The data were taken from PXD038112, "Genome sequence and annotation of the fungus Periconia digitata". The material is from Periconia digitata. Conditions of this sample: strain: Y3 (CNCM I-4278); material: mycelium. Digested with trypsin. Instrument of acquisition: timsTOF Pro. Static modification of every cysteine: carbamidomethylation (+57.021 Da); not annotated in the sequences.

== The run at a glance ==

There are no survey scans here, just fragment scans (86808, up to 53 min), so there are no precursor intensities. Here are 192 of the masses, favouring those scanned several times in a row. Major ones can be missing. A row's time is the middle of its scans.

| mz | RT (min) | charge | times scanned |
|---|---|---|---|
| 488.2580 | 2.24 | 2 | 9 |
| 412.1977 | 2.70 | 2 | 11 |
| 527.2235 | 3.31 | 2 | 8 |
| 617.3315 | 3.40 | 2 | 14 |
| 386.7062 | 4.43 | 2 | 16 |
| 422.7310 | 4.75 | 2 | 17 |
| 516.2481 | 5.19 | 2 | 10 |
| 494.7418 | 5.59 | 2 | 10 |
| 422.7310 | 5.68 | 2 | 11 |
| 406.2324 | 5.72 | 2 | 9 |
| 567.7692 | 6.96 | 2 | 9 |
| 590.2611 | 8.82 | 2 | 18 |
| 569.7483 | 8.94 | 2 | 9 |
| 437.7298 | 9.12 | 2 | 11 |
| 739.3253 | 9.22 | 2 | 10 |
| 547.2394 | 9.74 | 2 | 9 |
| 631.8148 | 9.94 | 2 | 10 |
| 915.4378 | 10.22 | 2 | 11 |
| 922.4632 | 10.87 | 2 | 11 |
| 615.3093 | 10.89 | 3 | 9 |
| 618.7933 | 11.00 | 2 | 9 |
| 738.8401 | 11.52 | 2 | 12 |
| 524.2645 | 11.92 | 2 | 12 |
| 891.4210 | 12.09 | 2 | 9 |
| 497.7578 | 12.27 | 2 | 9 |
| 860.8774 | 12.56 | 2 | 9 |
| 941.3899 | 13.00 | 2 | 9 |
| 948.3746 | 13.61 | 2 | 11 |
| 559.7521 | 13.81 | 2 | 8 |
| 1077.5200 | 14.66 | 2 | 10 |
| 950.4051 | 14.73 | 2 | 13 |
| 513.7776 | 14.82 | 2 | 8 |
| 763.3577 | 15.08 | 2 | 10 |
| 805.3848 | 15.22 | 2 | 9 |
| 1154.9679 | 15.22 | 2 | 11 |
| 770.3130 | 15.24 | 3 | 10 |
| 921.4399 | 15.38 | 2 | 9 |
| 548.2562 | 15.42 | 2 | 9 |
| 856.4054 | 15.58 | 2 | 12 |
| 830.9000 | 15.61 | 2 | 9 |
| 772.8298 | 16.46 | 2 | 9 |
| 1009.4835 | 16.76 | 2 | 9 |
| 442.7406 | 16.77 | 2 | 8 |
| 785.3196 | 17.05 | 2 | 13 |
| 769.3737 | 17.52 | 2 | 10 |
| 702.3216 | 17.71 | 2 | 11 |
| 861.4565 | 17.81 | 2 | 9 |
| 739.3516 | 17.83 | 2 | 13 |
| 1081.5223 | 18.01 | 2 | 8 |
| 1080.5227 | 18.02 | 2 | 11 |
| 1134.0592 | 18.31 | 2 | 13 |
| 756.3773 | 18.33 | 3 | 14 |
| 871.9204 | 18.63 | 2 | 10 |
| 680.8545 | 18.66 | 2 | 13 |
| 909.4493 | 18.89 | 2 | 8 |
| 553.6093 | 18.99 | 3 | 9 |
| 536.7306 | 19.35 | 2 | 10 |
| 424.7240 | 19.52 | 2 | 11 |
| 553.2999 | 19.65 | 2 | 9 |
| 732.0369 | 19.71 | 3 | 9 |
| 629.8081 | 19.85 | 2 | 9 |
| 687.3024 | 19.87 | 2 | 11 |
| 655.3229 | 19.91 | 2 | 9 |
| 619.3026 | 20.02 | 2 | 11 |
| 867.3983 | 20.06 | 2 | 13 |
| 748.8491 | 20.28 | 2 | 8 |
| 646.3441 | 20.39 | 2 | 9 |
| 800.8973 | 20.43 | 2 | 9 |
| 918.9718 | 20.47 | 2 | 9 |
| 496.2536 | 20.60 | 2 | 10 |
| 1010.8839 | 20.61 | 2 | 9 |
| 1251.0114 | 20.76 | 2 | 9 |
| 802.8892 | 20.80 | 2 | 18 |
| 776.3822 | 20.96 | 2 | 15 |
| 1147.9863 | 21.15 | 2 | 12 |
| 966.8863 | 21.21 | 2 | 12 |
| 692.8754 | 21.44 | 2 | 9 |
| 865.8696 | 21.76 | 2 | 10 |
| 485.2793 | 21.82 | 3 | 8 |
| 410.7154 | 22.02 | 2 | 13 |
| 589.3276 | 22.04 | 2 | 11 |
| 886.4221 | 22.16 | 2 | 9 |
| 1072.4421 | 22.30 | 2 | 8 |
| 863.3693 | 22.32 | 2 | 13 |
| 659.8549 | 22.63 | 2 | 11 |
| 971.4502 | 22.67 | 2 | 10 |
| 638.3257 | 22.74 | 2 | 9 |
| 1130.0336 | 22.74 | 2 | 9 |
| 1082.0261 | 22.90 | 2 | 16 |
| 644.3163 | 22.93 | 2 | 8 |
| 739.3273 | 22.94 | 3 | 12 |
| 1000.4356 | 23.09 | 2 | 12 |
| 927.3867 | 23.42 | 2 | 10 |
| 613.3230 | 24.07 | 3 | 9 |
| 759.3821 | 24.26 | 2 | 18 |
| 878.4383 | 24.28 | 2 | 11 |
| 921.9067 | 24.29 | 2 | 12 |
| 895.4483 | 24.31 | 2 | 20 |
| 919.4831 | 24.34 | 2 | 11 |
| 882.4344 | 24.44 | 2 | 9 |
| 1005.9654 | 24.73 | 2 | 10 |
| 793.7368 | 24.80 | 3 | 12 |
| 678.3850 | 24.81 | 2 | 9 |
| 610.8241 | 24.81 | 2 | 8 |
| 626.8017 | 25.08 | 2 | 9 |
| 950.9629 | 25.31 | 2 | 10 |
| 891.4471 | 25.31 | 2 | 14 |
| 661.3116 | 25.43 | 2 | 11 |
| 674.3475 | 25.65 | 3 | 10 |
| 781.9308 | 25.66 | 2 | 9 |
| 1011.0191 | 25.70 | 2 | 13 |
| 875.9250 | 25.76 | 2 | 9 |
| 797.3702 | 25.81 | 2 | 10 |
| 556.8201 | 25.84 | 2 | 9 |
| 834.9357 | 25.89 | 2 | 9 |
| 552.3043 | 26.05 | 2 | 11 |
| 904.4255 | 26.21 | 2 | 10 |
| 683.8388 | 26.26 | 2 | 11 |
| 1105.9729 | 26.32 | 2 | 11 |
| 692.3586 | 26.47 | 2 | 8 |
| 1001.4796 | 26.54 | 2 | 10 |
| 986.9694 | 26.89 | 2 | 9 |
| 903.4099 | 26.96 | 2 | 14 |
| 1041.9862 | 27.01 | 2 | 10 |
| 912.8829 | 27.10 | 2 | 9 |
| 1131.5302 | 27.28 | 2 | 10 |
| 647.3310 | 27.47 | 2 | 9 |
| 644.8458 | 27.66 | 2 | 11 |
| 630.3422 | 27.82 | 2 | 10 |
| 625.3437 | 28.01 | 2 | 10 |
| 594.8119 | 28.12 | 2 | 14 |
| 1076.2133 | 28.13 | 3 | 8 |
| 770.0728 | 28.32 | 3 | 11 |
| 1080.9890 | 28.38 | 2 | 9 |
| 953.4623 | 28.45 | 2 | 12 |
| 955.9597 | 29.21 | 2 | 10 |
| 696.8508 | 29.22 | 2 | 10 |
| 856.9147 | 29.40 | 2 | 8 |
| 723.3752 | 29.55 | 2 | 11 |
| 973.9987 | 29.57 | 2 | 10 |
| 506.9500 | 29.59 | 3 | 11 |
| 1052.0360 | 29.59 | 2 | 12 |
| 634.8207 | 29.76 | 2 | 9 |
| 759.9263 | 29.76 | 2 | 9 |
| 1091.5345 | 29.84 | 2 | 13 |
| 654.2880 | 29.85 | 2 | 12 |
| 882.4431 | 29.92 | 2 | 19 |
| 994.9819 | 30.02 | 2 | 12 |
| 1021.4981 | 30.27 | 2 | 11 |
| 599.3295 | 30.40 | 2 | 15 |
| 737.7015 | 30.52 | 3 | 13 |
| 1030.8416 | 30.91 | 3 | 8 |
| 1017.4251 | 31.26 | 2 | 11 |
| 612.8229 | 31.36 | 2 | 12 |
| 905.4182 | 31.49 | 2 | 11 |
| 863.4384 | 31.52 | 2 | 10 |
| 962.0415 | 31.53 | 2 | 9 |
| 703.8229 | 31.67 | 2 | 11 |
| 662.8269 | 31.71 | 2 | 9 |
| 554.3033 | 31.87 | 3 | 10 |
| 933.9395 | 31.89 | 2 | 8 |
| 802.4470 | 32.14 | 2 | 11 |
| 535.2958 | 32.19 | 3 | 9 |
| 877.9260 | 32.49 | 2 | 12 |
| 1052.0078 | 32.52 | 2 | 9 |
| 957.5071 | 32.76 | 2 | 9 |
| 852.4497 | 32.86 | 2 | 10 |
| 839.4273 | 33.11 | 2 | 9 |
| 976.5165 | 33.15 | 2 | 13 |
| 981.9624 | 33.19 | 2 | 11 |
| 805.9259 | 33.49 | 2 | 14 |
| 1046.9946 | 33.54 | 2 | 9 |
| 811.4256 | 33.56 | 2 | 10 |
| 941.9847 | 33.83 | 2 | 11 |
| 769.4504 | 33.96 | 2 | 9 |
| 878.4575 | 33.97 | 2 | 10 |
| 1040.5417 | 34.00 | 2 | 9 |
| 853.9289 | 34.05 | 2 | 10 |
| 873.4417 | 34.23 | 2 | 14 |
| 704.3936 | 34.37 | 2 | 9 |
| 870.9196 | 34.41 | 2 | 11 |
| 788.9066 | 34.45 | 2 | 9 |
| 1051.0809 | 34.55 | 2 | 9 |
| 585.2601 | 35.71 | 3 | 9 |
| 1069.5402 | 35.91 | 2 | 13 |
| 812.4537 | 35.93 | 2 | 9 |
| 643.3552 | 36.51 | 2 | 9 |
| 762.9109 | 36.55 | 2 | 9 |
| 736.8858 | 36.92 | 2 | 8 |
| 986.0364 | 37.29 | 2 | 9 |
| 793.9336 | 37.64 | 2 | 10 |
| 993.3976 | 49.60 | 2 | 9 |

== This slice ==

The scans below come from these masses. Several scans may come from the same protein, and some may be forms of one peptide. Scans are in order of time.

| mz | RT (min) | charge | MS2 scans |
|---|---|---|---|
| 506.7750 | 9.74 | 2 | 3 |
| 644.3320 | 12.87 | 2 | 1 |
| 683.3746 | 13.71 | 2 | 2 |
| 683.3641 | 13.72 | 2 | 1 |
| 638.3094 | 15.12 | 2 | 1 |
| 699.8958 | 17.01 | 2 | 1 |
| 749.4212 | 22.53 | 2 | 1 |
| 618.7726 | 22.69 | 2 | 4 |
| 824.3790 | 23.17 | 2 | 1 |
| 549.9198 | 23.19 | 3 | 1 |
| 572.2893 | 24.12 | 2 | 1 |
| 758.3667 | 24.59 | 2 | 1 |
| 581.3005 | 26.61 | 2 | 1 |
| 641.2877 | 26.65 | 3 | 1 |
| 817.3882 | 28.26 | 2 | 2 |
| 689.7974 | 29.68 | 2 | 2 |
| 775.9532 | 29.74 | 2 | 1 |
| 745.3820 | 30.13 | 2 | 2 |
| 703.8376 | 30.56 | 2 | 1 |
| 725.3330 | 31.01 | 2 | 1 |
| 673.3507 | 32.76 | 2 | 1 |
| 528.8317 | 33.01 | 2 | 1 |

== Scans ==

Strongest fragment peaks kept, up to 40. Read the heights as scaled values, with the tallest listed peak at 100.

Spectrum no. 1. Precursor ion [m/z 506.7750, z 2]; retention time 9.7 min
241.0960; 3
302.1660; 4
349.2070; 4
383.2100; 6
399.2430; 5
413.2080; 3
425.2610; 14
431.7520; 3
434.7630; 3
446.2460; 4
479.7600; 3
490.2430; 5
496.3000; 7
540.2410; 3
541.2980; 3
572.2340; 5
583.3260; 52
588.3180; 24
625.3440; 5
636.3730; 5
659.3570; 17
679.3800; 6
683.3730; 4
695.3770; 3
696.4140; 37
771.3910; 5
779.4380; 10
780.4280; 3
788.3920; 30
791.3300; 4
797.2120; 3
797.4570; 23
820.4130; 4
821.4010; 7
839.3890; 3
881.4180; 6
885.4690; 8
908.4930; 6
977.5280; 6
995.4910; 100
Peak identities:
* 383.2100 = y3
* 496.3000 = y4
* 583.3260 = y5
* 696.4140 = y6
* 797.4570 = y7
* 399.2430 = y7²⁺
* 679.3800 = y6-NH3
* 779.4380 = y7-H2O
* 780.4280 = y7-NH3
* 413.2080 = b4-NH3
* 683.3730 = b7-H2O
* 821.4010 = b8-NH3
Peptide candidates: {"NTTISIAHR": "very high"}
From: Uncharacterized protein (PDIGIT_LOCUS13923, A0A9W4USM4)

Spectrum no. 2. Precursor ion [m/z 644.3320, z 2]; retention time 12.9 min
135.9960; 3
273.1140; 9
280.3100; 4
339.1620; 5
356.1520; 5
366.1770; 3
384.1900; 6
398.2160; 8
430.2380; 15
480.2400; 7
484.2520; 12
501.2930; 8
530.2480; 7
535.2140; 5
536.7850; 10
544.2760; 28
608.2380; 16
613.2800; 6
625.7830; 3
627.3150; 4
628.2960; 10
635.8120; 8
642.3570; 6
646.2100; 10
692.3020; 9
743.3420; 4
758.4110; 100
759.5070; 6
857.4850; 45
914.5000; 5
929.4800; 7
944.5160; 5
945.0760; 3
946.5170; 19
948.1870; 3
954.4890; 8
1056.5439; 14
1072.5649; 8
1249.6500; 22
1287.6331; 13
Peak identities:
* 430.2380 = y4
* 544.2760 = y5
* 758.4110 = y7
* 857.4850 = y8
* 944.5160 = y9
* 1072.5649 = y10
* 536.7850 = y10²⁺
* 530.2480 = b6
* 627.3150 = y6-H2O
* 628.2960 = y6-NH3
* 635.8120 = p-NH3²⁺
Peptide candidates: {"GSAQSVITNPSAR": "very high"}
From: GPI transamidase component GPI16 (PDIGIT_LOCUS5112, A0A9W4UAH9)

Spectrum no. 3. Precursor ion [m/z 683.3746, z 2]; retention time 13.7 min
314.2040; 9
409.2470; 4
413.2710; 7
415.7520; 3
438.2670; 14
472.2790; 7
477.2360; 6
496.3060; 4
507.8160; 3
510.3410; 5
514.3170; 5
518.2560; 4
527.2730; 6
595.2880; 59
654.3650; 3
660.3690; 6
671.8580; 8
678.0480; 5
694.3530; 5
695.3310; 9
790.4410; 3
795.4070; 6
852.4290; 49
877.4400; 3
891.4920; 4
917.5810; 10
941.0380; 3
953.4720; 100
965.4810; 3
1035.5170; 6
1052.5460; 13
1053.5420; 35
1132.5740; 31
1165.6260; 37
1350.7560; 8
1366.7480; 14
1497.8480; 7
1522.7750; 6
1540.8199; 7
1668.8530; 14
Peak identities:
* 595.2880 = y5
* 694.3530 = y6
* 795.4070 = y7
* 852.4290 = y8
* 953.4720 = y9
* 477.2360 = y9²⁺
* 1052.5460 = y10
* 1165.6260 = y11
* 314.2040 = b3
* 413.2710 = b4
* 514.3170 = b5
* 1035.5170 = y10-NH3
* 518.2560 = y10-NH3²⁺
* 496.3060 = b5-H2O
* 654.3650 = b7-H2O
Peptide candidates: {"TVIVTGTVPGHER": "very high"}
From: BRCT domain-containing protein (PDIGIT_LOCUS12542, A0A9W4UPC1)

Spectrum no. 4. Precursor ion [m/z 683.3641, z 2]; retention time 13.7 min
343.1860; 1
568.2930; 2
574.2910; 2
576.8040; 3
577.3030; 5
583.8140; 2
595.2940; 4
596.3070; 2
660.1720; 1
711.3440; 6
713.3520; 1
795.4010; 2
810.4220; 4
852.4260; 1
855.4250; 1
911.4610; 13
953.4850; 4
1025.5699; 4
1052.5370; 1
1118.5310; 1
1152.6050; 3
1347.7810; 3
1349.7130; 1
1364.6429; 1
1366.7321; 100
Same precursor as scan 3 and at about the same time. The peaks in common include scan 3's y5, y7, y8, y9 and y10.
Peak identities:
* 595.2940 = y5
* 795.4010 = y7
* 852.4260 = y8
* 953.4850 = y9
* 1052.5370 = y10
* 596.3070 = b12²⁺
Peptide candidates: {"TVIVTGTVPGHER": "high"}
From: BRCT domain-containing protein (PDIGIT_LOCUS12542, A0A9W4UPC1)

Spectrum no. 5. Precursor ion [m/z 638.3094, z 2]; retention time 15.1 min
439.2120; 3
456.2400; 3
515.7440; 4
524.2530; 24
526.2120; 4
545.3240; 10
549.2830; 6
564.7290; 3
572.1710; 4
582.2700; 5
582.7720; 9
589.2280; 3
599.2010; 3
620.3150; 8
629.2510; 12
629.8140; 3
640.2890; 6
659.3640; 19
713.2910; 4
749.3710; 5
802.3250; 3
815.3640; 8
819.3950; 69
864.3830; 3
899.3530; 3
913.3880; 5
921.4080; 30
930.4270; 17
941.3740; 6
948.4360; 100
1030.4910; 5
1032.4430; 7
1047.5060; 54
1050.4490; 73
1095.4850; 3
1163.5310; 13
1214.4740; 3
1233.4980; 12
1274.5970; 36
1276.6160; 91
Peak identities:
* 545.3240 = y5
* 659.3640 = y6
* 819.3950 = y7
* 948.4360 = y8
* 1047.5060 = y9
* 524.2530 = y9²⁺
* 930.4270 = y8-H2O
* 515.7440 = y9-NH3²⁺
* 439.2120 = b4-H2O
* 713.2910 = b6-H2O
* 899.3530 = b8-H2O
Peptide candidates: {"EVVECNGEIVK": "very high"}
From: Conserved oligomeric Golgi complex subunit 6 (PDIGIT_LOCUS8008, A0A9W4UGJ7)

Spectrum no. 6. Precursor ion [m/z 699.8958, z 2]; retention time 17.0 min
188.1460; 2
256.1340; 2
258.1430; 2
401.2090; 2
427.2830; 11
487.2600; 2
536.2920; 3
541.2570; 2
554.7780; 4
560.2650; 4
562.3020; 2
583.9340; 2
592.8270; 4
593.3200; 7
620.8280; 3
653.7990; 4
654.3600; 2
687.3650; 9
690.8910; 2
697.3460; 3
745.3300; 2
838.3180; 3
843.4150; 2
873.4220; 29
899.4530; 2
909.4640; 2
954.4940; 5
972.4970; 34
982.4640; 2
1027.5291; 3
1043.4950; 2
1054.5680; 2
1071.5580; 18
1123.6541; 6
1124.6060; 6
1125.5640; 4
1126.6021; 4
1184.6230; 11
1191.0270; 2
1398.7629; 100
Peak identities:
* 687.3650 = y6
* 873.4220 = y8
* 972.4970 = y9
* 1071.5580 = y10
* 536.2920 = y10²⁺
* 592.8270 = y11²⁺
* 427.2830 = b4
* 1123.6541 = b11
* 258.1430 = y2-H2O
* 541.2570 = y5-H2O
* 954.4940 = y9-H2O
* 690.8910 = p-H2O²⁺
Peptide candidates: {"TLLVVGEKPGEEK": "very high"}
From: BRCT domain-containing protein (PDIGIT_LOCUS12542, A0A9W4UPC1)

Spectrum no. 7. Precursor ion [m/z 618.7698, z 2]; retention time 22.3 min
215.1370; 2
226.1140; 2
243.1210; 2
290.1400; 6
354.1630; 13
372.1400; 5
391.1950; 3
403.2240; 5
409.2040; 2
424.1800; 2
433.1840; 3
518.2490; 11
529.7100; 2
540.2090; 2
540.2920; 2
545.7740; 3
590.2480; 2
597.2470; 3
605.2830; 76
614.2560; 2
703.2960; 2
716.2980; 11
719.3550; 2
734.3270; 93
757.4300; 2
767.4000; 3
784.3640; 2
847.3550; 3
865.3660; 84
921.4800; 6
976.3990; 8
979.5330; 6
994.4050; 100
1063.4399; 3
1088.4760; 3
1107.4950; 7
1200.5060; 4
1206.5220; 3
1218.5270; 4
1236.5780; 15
Peak identities:
* 290.1400 = y2
* 403.2240 = y3
* 518.2490 = y4
* 605.2830 = y5
* 734.3270 = y6
* 865.3660 = y7
* 433.1840 = y7²⁺
* 994.4050 = y8
* 1107.4950 = y9
* 847.3550 = y7-H2O
* 424.1800 = y7-H2O²⁺
* 976.3990 = y8-H2O
* 354.1630 = b3-H2O
* 614.2560 = b5-H2O
* 215.1370 = a2
Peptide candidates: {"ELEMESDLDR": "very high"}
From: Uncharacterized protein (PDIGIT_LOCUS13923, A0A9W4USM4)

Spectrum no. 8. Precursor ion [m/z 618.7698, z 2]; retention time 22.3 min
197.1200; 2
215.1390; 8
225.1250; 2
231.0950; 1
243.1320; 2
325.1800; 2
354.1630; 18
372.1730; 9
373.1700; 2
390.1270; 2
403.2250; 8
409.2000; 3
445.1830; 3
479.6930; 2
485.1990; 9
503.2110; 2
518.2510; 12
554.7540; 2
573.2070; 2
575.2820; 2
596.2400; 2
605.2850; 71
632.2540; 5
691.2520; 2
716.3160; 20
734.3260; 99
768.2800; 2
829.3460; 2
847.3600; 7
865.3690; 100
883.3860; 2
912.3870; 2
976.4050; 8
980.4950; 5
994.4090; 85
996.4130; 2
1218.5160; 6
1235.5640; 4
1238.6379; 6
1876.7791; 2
Same precursor as scan 7 and at about the same time. The peaks in common include scan 7's y3, y4, y5, y6, y7 and y8.
Peak identities:
* 403.2250 = y3
* 518.2510 = y4
* 605.2850 = y5
* 734.3260 = y6
* 865.3690 = y7
* 994.4090 = y8
* 243.1320 = b2
* 372.1730 = b3
* 503.2110 = b4
* 632.2540 = b5
* 716.3160 = y6-H2O
* 847.3600 = y7-H2O
* 976.4050 = y8-H2O
* 225.1250 = b2-H2O
* 354.1630 = b3-H2O
* 485.1990 = b4-H2O
* 215.1390 = a2
* 390.1270 = EME internal
Peptide candidates: {"ELEMESDLDR": "very high"}
From: Uncharacterized protein (PDIGIT_LOCUS13923, A0A9W4USM4)

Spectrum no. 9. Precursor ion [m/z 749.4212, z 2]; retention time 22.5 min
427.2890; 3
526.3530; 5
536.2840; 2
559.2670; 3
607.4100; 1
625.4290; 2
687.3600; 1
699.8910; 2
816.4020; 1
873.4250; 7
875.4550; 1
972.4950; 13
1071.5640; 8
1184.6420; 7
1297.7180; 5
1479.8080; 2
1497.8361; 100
Against scan 6, the neutral mass is about 99.05 Da heavier. Shared peaks include scan 6's y6, y8, y9, y10 and y10²⁺.
Peak identities:
* 559.2670 = y5
* 687.3600 = y6
* 816.4020 = y7
* 873.4250 = y8
* 972.4950 = y9
* 1071.5640 = y10
* 536.2840 = y10²⁺
* 1184.6420 = y11
* 1297.7180 = y12
* 699.8910 = y13²⁺
* 427.2890 = b4
* 526.3530 = b5
* 625.4290 = b6
* 607.4100 = b6-H2O
* 1497.8361 = p
Peptide candidates: {"VTLLVVGEKPGEEK": "very high"}
From: BRCT domain-containing protein (PDIGIT_LOCUS12542, A0A9W4UPC1)

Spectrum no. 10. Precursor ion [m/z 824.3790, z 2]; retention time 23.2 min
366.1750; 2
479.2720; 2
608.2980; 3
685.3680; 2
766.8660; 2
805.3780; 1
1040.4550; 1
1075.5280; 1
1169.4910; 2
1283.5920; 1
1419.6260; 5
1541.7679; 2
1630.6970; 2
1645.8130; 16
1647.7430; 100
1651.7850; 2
Peak identities:
* 1040.4550 = y9
* 1169.4910 = y10
* 1419.6260 = y12
* 766.8660 = y13²⁺
* 366.1750 = b3
* 608.2980 = b5
* 1647.7430 = p
Peptide candidates: {"DIHIETDGQFTESR": "high"}
From: GPI transamidase component GPI16 (PDIGIT_LOCUS5112, A0A9W4UAH9)

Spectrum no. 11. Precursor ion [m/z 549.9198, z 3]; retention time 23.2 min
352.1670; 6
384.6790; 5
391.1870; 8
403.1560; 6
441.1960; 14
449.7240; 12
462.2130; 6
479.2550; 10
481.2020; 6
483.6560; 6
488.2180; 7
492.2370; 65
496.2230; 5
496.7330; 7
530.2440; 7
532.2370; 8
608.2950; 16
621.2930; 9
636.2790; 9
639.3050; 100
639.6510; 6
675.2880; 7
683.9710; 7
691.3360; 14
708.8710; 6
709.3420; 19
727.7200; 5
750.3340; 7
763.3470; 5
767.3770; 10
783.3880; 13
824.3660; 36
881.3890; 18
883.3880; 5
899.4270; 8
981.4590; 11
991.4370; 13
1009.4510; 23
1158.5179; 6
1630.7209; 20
Peak identities:
* 391.1870 = y3
* 492.2370 = y4
* 639.3050 = y5
* 479.2550 = b4
* 608.2950 = b5
* 709.3420 = b6
* 824.3660 = b7
* 881.3890 = b8
* 441.1960 = b8²⁺
* 1009.4510 = b9
* 621.2930 = y5-H2O
* 750.3340 = y6-NH3
* 691.3360 = b6-H2O
* 991.4370 = b9-H2O
* 496.2230 = b9-H2O²⁺
Peptide candidates: {"DIHIETDGQFTESR": "very high"}
From: GPI transamidase component GPI16 (PDIGIT_LOCUS5112, A0A9W4UAH9)

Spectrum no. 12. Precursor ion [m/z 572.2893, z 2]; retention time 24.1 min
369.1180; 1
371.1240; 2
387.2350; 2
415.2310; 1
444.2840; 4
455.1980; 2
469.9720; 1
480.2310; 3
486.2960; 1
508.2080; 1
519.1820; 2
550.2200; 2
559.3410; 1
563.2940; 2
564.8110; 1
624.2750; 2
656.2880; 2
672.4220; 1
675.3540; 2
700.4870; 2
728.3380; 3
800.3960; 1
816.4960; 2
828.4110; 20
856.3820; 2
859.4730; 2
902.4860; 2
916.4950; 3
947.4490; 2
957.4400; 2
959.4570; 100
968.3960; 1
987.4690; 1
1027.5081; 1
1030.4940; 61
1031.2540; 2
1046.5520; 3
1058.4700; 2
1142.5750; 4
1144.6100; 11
Peak identities: none
Peptide candidates: no peptide assigned

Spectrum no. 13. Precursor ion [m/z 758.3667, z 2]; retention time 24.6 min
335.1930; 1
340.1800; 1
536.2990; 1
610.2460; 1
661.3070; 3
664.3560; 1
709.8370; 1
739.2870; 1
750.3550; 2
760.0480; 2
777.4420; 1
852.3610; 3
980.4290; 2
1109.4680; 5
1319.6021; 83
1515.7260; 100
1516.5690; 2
Peak identities:
* 335.1930 = y3
* 610.2460 = y5
* 739.2870 = y6
* 852.3610 = y7
* 980.4290 = y8
* 1109.4680 = y9
* 1319.6021 = y11
* 709.8370 = y12²⁺
* 536.2990 = b5
* 664.3560 = b6
* 777.4420 = b7
* 1515.7260 = p
Peptide candidates: {"PVPIEQIECDTSK": "very high"}
From: GPI transamidase component GPI16 (PDIGIT_LOCUS5112, A0A9W4UAH9)

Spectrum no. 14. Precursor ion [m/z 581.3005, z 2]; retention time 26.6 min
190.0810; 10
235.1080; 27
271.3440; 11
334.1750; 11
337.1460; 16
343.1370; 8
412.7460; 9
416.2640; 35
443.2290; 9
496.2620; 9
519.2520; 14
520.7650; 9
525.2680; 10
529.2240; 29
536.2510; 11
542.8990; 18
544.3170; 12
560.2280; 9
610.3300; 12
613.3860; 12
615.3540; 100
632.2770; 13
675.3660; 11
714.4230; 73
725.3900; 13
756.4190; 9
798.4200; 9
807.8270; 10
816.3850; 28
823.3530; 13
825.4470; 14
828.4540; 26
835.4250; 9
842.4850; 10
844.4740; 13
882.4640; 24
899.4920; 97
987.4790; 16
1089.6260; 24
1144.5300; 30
Peak identities:
* 416.2640 = y3
* 544.3170 = y4
* 615.3540 = y5
* 714.4230 = y6
* 842.4850 = y7
* 899.4920 = y8
* 987.4790 = b9
* 825.4470 = y7-NH3
* 882.4640 = y8-NH3
* 235.1080 = a2
Peptide candidates: {"DFGQVAQQLR": "very high"}
From: Conserved oligomeric Golgi complex subunit 6 (PDIGIT_LOCUS8008, A0A9W4UGJ7)

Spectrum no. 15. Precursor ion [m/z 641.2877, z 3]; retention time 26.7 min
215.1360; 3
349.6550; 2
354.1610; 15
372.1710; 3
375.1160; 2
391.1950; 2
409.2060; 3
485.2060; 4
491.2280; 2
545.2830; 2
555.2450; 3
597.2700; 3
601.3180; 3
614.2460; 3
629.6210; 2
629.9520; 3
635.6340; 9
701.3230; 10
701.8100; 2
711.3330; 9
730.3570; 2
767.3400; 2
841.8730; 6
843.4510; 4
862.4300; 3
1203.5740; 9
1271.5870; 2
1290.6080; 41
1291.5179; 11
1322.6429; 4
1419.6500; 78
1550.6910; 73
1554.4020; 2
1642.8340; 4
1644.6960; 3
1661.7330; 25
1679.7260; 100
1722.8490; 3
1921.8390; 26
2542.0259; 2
Compared with scan 7, the neutral mass is about 685.32 Da heavier. Shifted by that mass: that scan's y4 to 1203.5740 (y10 here), y5 to 1290.6080 (y11 here), y6 to 1419.6500 (y12 here), y7 to 1550.6910 (y13 here), y8 to 1679.7260 (y14 here).
Peak identities:
* 1203.5740 = y10
* 1290.6080 = y11
* 1419.6500 = y12
* 1550.6910 = y13
* 1679.7260 = y14
* 372.1710 = b3
* 701.3230 = y12-H2O²⁺
* 701.8100 = y12-NH3²⁺
* 767.3400 = y13-NH3²⁺
* 1661.7330 = y14-H2O
* 354.1610 = b3-H2O
* 485.2060 = b4-H2O
* 614.2460 = b5-H2O
* 215.1360 = a2
Peptide candidates: {"ELEMESDLDREDALEK": "high"}
From: Uncharacterized protein (PDIGIT_LOCUS13923, A0A9W4USM4)

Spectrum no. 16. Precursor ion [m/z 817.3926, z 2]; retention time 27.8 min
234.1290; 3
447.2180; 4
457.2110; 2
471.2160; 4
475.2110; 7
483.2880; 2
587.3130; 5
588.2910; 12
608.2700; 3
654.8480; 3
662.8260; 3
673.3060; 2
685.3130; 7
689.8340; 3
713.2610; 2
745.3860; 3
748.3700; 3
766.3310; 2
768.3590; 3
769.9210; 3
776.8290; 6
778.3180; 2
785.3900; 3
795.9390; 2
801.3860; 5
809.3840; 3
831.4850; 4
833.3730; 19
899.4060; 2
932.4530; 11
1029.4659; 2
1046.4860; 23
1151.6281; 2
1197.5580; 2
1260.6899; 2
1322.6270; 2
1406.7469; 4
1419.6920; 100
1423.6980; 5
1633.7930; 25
Peak identities:
* 833.3730 = y8
* 932.4530 = y9
* 1046.4860 = y10
* 1322.6270 = y12
* 1419.6920 = y13
* 475.2110 = b4
* 588.2910 = b5
* 1029.4659 = y10-NH3
* 457.2110 = b4-H2O
* 685.3130 = b6-NH3
* 899.4060 = b8-NH3
* 447.2180 = a4
* 587.3130 = PYLNV internal
Peptide candidates: {"VDPYLNVDAGTMNPK": "high"}
From: CTP synthase (PDIGIT_LOCUS10413, A0A9W4ULP1)

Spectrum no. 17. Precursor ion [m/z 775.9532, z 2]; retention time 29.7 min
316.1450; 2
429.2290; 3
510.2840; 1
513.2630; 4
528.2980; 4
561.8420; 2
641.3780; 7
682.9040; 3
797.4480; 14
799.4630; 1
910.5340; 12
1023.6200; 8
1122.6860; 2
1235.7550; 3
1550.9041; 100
Peak identities:
* 513.2630 = y5
* 797.4480 = y8
* 910.5340 = y9
* 1023.6200 = y10
* 1122.6860 = y11
* 561.8420 = y11²⁺
* 1235.7550 = y12
* 682.9040 = y13²⁺
* 316.1450 = b3
* 429.2290 = b4
* 528.2980 = b5
* 641.3780 = b6
* 510.2840 = b5-H2O
* 1550.9041 = p
Peptide candidates: {"SVELVIIGVKPGPDK": "very high"}
From: BRCT domain-containing protein (PDIGIT_LOCUS12542, A0A9W4UPC1)

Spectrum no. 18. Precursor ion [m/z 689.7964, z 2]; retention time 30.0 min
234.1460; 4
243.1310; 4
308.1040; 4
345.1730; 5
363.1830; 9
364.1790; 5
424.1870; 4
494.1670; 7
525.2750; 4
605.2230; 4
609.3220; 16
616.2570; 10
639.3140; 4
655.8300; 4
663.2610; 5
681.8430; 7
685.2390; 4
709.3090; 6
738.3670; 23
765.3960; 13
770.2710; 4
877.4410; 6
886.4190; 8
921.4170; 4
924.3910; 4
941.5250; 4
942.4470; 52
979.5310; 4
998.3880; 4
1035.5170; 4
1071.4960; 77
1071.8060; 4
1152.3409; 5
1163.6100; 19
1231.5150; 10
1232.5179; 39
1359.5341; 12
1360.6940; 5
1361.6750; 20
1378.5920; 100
Peak identities:
* 234.1460 = y2
* 363.1830 = y3
* 609.3220 = y5
* 738.3670 = y6
* 942.4470 = y8
* 1071.4960 = y9
* 1231.5150 = y10
* 616.2570 = y10²⁺
* 308.1040 = b2
* 494.1670 = b4
* 770.2710 = b6
* 345.1730 = y3-H2O
* 998.3880 = b8-H2O
* 1378.5920 = p
* 424.1870 = FEF internal
Peptide candidates: {"FCEGFEFVESK": "very high"}
From: Conserved oligomeric Golgi complex subunit 6 (PDIGIT_LOCUS8008, A0A9W4UGJ7)

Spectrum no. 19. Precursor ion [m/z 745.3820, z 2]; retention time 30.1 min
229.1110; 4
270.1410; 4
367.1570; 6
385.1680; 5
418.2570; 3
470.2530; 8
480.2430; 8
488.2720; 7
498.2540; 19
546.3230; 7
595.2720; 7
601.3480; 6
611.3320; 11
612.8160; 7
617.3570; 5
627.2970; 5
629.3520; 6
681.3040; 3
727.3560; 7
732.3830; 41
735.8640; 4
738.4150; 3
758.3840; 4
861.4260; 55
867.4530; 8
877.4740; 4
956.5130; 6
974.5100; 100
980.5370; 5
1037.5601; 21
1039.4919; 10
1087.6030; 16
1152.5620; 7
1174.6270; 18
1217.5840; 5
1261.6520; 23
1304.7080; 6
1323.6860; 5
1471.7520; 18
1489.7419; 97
Peak identities:
* 418.2570 = y4
* 546.3230 = y6
* 617.3570 = y7
* 732.3830 = y8
* 861.4260 = y9
* 974.5100 = y10
* 1087.6030 = y11
* 1174.6270 = y12
* 1261.6520 = y13
* 629.3520 = b6
* 758.3840 = b7
* 956.5130 = y10-H2O
* 385.1680 = b4-H2O
* 498.2540 = b5-H2O
* 611.3320 = b6-H2O
* 601.3480 = a6
Peptide candidates: {"EVSSILEDAGATVAK": "very high"}
From: BRCT domain-containing protein (PDIGIT_LOCUS12542, A0A9W4UPC1)

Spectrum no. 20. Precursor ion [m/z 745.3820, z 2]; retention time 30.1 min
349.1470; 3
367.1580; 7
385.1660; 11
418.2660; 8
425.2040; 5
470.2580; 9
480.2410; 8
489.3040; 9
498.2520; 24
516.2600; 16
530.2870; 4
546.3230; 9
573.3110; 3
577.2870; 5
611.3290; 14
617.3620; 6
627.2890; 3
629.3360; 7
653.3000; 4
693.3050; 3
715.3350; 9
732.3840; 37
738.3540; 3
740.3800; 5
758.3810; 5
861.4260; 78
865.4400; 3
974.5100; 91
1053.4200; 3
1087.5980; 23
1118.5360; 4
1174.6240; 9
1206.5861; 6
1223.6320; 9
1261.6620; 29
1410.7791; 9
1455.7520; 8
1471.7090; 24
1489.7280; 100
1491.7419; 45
Same precursor as scan 19 and at about the same time. Recurring here: that scan's y6, y7, y8, y9, y10, y11, y12 and y13.
Peak identities:
* 418.2660 = y4
* 489.3040 = y5
* 546.3230 = y6
* 617.3620 = y7
* 732.3840 = y8
* 861.4260 = y9
* 974.5100 = y10
* 1087.5980 = y11
* 1174.6240 = y12
* 1261.6620 = y13
* 516.2600 = b5
* 758.3810 = b7
* 385.1660 = b4-H2O
* 498.2520 = b5-H2O
* 611.3290 = b6-H2O
* 740.3800 = b7-H2O
Peptide candidates: {"EVSSILEDAGATVAK": "very high"}
From: BRCT domain-containing protein (PDIGIT_LOCUS12542, A0A9W4UPC1)

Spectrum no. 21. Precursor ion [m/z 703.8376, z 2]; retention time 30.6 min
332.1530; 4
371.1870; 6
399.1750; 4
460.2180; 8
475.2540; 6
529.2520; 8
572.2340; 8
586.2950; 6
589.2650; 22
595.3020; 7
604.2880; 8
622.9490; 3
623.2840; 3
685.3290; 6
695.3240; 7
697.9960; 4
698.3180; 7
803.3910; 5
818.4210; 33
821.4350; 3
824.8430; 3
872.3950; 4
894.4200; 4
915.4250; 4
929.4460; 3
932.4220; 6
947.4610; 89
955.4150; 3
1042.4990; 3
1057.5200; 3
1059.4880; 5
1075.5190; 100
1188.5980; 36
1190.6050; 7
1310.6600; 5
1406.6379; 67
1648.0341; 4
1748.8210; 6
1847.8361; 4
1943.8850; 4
Peak identities:
* 475.2540 = y5
* 604.2880 = y6
* 818.4210 = y8
* 947.4610 = y9
* 1075.5190 = y10
* 1188.5980 = y11
* 460.2180 = b4
* 589.2650 = b5
* 803.3910 = b7
* 932.4220 = b8
* 929.4460 = y9-H2O
* 1057.5200 = y10-H2O
* 529.2520 = y10-H2O²⁺
* 586.2950 = y11-NH3²⁺
* 572.2340 = b5-NH3
* 695.3240 = p-NH3²⁺
* 371.1870 = IQE internal
Peptide candidates: {"SMIQEITEEAAGK": "very high"}
From: Conserved oligomeric Golgi complex subunit 6 (PDIGIT_LOCUS8008, A0A9W4UGJ7)

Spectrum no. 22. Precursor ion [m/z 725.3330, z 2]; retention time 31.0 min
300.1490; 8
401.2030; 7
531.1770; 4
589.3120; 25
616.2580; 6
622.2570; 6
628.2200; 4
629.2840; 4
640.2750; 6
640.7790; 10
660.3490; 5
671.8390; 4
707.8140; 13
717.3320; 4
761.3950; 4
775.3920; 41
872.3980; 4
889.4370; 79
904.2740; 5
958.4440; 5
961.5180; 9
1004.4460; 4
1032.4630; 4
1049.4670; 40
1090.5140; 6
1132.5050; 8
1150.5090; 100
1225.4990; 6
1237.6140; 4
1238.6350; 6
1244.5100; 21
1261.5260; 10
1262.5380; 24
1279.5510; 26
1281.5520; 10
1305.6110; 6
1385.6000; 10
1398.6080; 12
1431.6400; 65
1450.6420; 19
Peak identities:
* 589.3120 = y5
* 775.3920 = y6
* 889.4370 = y7
* 1049.4670 = y8
* 1150.5090 = y9
* 1279.5510 = y10
* 640.2750 = y10²⁺
* 300.1490 = b3
* 401.2030 = b4
* 872.3980 = y7-NH3
* 1132.5050 = y9-H2O
* 1261.5260 = y10-H2O
* 1262.5380 = y10-NH3
* 531.1770 = NWDD internal
Peptide candidates: {"GIETCNWDDLVK": "very high"}
From: BRCT domain-containing protein (PDIGIT_LOCUS12542, A0A9W4UPC1)
Probable second peptide in the scan: IVFETVTSDTPLK [z=2] - y6 660.3490, y7 761.3950, y9 961.5180, y11 1237.6140

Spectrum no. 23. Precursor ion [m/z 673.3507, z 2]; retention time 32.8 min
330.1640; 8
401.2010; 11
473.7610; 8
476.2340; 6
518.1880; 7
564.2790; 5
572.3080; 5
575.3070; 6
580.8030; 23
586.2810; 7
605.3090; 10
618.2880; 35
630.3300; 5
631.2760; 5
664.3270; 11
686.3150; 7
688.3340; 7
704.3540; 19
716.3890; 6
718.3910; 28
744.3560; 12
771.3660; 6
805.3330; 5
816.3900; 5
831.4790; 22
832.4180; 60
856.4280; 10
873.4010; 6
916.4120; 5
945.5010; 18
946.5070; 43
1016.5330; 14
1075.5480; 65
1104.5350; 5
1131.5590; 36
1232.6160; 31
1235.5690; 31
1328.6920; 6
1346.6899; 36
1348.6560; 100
Peak identities:
* 575.3070 = y4
* 704.3540 = y5
* 832.4180 = y6
* 945.5010 = y7
* 1016.5330 = y8
* 1131.5590 = y9
* 1232.6160 = y10
* 330.1640 = b3
* 401.2010 = b4
Peptide candidates: {"ITDAIQEWIEK": "very high"}
From: CTP synthase (PDIGIT_LOCUS10413, A0A9W4ULP1)

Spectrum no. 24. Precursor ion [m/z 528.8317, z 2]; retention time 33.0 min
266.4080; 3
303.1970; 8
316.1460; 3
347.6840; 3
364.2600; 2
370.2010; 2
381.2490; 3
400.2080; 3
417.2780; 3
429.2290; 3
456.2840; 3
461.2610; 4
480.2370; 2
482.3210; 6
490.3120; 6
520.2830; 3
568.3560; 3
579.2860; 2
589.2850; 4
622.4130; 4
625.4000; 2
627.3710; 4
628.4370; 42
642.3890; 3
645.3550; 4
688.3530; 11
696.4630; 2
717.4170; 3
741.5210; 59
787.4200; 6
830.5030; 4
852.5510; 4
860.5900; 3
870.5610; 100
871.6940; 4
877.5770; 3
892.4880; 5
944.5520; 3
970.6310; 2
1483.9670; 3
Against scan 17, this peptide measures about 494.24 Da lighter. Shared peaks include that scan's b3 and b4. Shifted by that mass: that scan's y8 to 303.1970 (y3 here), y11 to 628.4370 (y6 here), y12 to 741.5210 (y7 here).
Peak identities:
* 303.1970 = y3
* 628.4370 = y6
* 741.5210 = y7
* 870.5610 = y8
* 316.1460 = b3
* 429.2290 = b4
* 852.5510 = y8-H2O
Peptide candidates: {"SVELVIIGVK": "moderate"}
From: BRCT domain-containing protein (PDIGIT_LOCUS12542, A0A9W4UPC1), if the peptide is right

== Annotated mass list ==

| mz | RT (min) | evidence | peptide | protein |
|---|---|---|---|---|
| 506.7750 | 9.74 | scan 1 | NTTISIAHR | Uncharacterized protein (A0A9W4USM4) |
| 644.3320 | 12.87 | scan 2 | GSAQSVITNPSAR | GPI transamidase component GPI16 (A0A9W4UAH9) |
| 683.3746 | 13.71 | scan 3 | TVIVTGTVPGHER | BRCT domain-containing protein (A0A9W4UPC1) |
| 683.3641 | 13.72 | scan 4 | TVIVTGTVPGHER | BRCT domain-containing protein (A0A9W4UPC1) |
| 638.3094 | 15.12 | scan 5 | EVVECNGEIVK | Conserved oligomeric Golgi complex subunit 6 (A0A9W4UGJ7) |
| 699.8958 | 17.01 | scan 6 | TLLVVGEKPGEEK | BRCT domain-containing protein (A0A9W4UPC1) |
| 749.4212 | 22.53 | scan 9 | VTLLVVGEKPGEEK | BRCT domain-containing protein (A0A9W4UPC1) |
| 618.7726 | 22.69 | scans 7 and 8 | ELEMESDLDR | Uncharacterized protein (A0A9W4USM4) |
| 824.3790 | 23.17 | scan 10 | DIHIETDGQFTESR | GPI transamidase component GPI16 (A0A9W4UAH9) |
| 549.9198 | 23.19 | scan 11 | DIHIETDGQFTESR | GPI transamidase component GPI16 (A0A9W4UAH9) |
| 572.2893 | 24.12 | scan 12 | unlabelled | - |
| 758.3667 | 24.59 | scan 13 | PVPIEQIECDTSK | GPI transamidase component GPI16 (A0A9W4UAH9) |
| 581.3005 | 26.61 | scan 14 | DFGQVAQQLR | Conserved oligomeric Golgi complex subunit 6 (A0A9W4UGJ7) |
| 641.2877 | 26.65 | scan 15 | ELEMESDLDREDALEK | Uncharacterized protein (A0A9W4USM4) |
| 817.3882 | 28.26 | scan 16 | VDPYLNVDAGTMNPK | CTP synthase (A0A9W4ULP1) |
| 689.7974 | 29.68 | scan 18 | FCEGFEFVESK | Conserved oligomeric Golgi complex subunit 6 (A0A9W4UGJ7) |
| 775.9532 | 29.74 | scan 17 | SVELVIIGVKPGPDK | BRCT domain-containing protein (A0A9W4UPC1) |
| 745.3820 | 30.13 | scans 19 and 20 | EVSSILEDAGATVAK | BRCT domain-containing protein (A0A9W4UPC1) |
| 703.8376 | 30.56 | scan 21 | SMIQEITEEAAGK | Conserved oligomeric Golgi complex subunit 6 (A0A9W4UGJ7) |
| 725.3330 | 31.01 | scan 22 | GIETCNWDDLVK | BRCT domain-containing protein (A0A9W4UPC1) |
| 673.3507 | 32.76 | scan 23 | ITDAIQEWIEK | CTP synthase (A0A9W4ULP1) |
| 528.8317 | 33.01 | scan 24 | SVELVIIGVK (uncertain) | BRCT domain-containing protein (A0A9W4UPC1), if the peptide is right |

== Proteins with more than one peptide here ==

- Scans 1, 7, 8 and 15: 3 peptides of Uncharacterized protein (PDIGIT_LOCUS13923, A0A9W4USM4). These scans cover residues 688-696 and 762-777 of its 787 residues.
- Scans 2, 10, 11 and 13: 3 peptides of GPI transamidase component GPI16 (PDIGIT_LOCUS5112, A0A9W4UAH9). These scans cover residues 257-269, 323-336 and 387-399 of its 578 residues.
- Scans 3, 4, 6, 9, 17, 19, 20 and 22: 6 peptides of BRCT domain-containing protein (PDIGIT_LOCUS12542, A0A9W4UPC1). These scans cover residues 54-67, 166-178, 180-194, 199-213 and 315-326 of its 343 residues. Scan 24 may belong here too.
- Scans 5, 14, 18 and 21: 4 peptides of Conserved oligomeric Golgi complex subunit 6 (PDIGIT_LOCUS8008, A0A9W4UGJ7). These scans cover residues 81-101 and 634-657 of its 697 residues.
- Scans 16 and 23: 2 peptides of CTP synthase (PDIGIT_LOCUS10413, A0A9W4ULP1). These scans cover residues 35-49 and 113-123 of its 588 residues.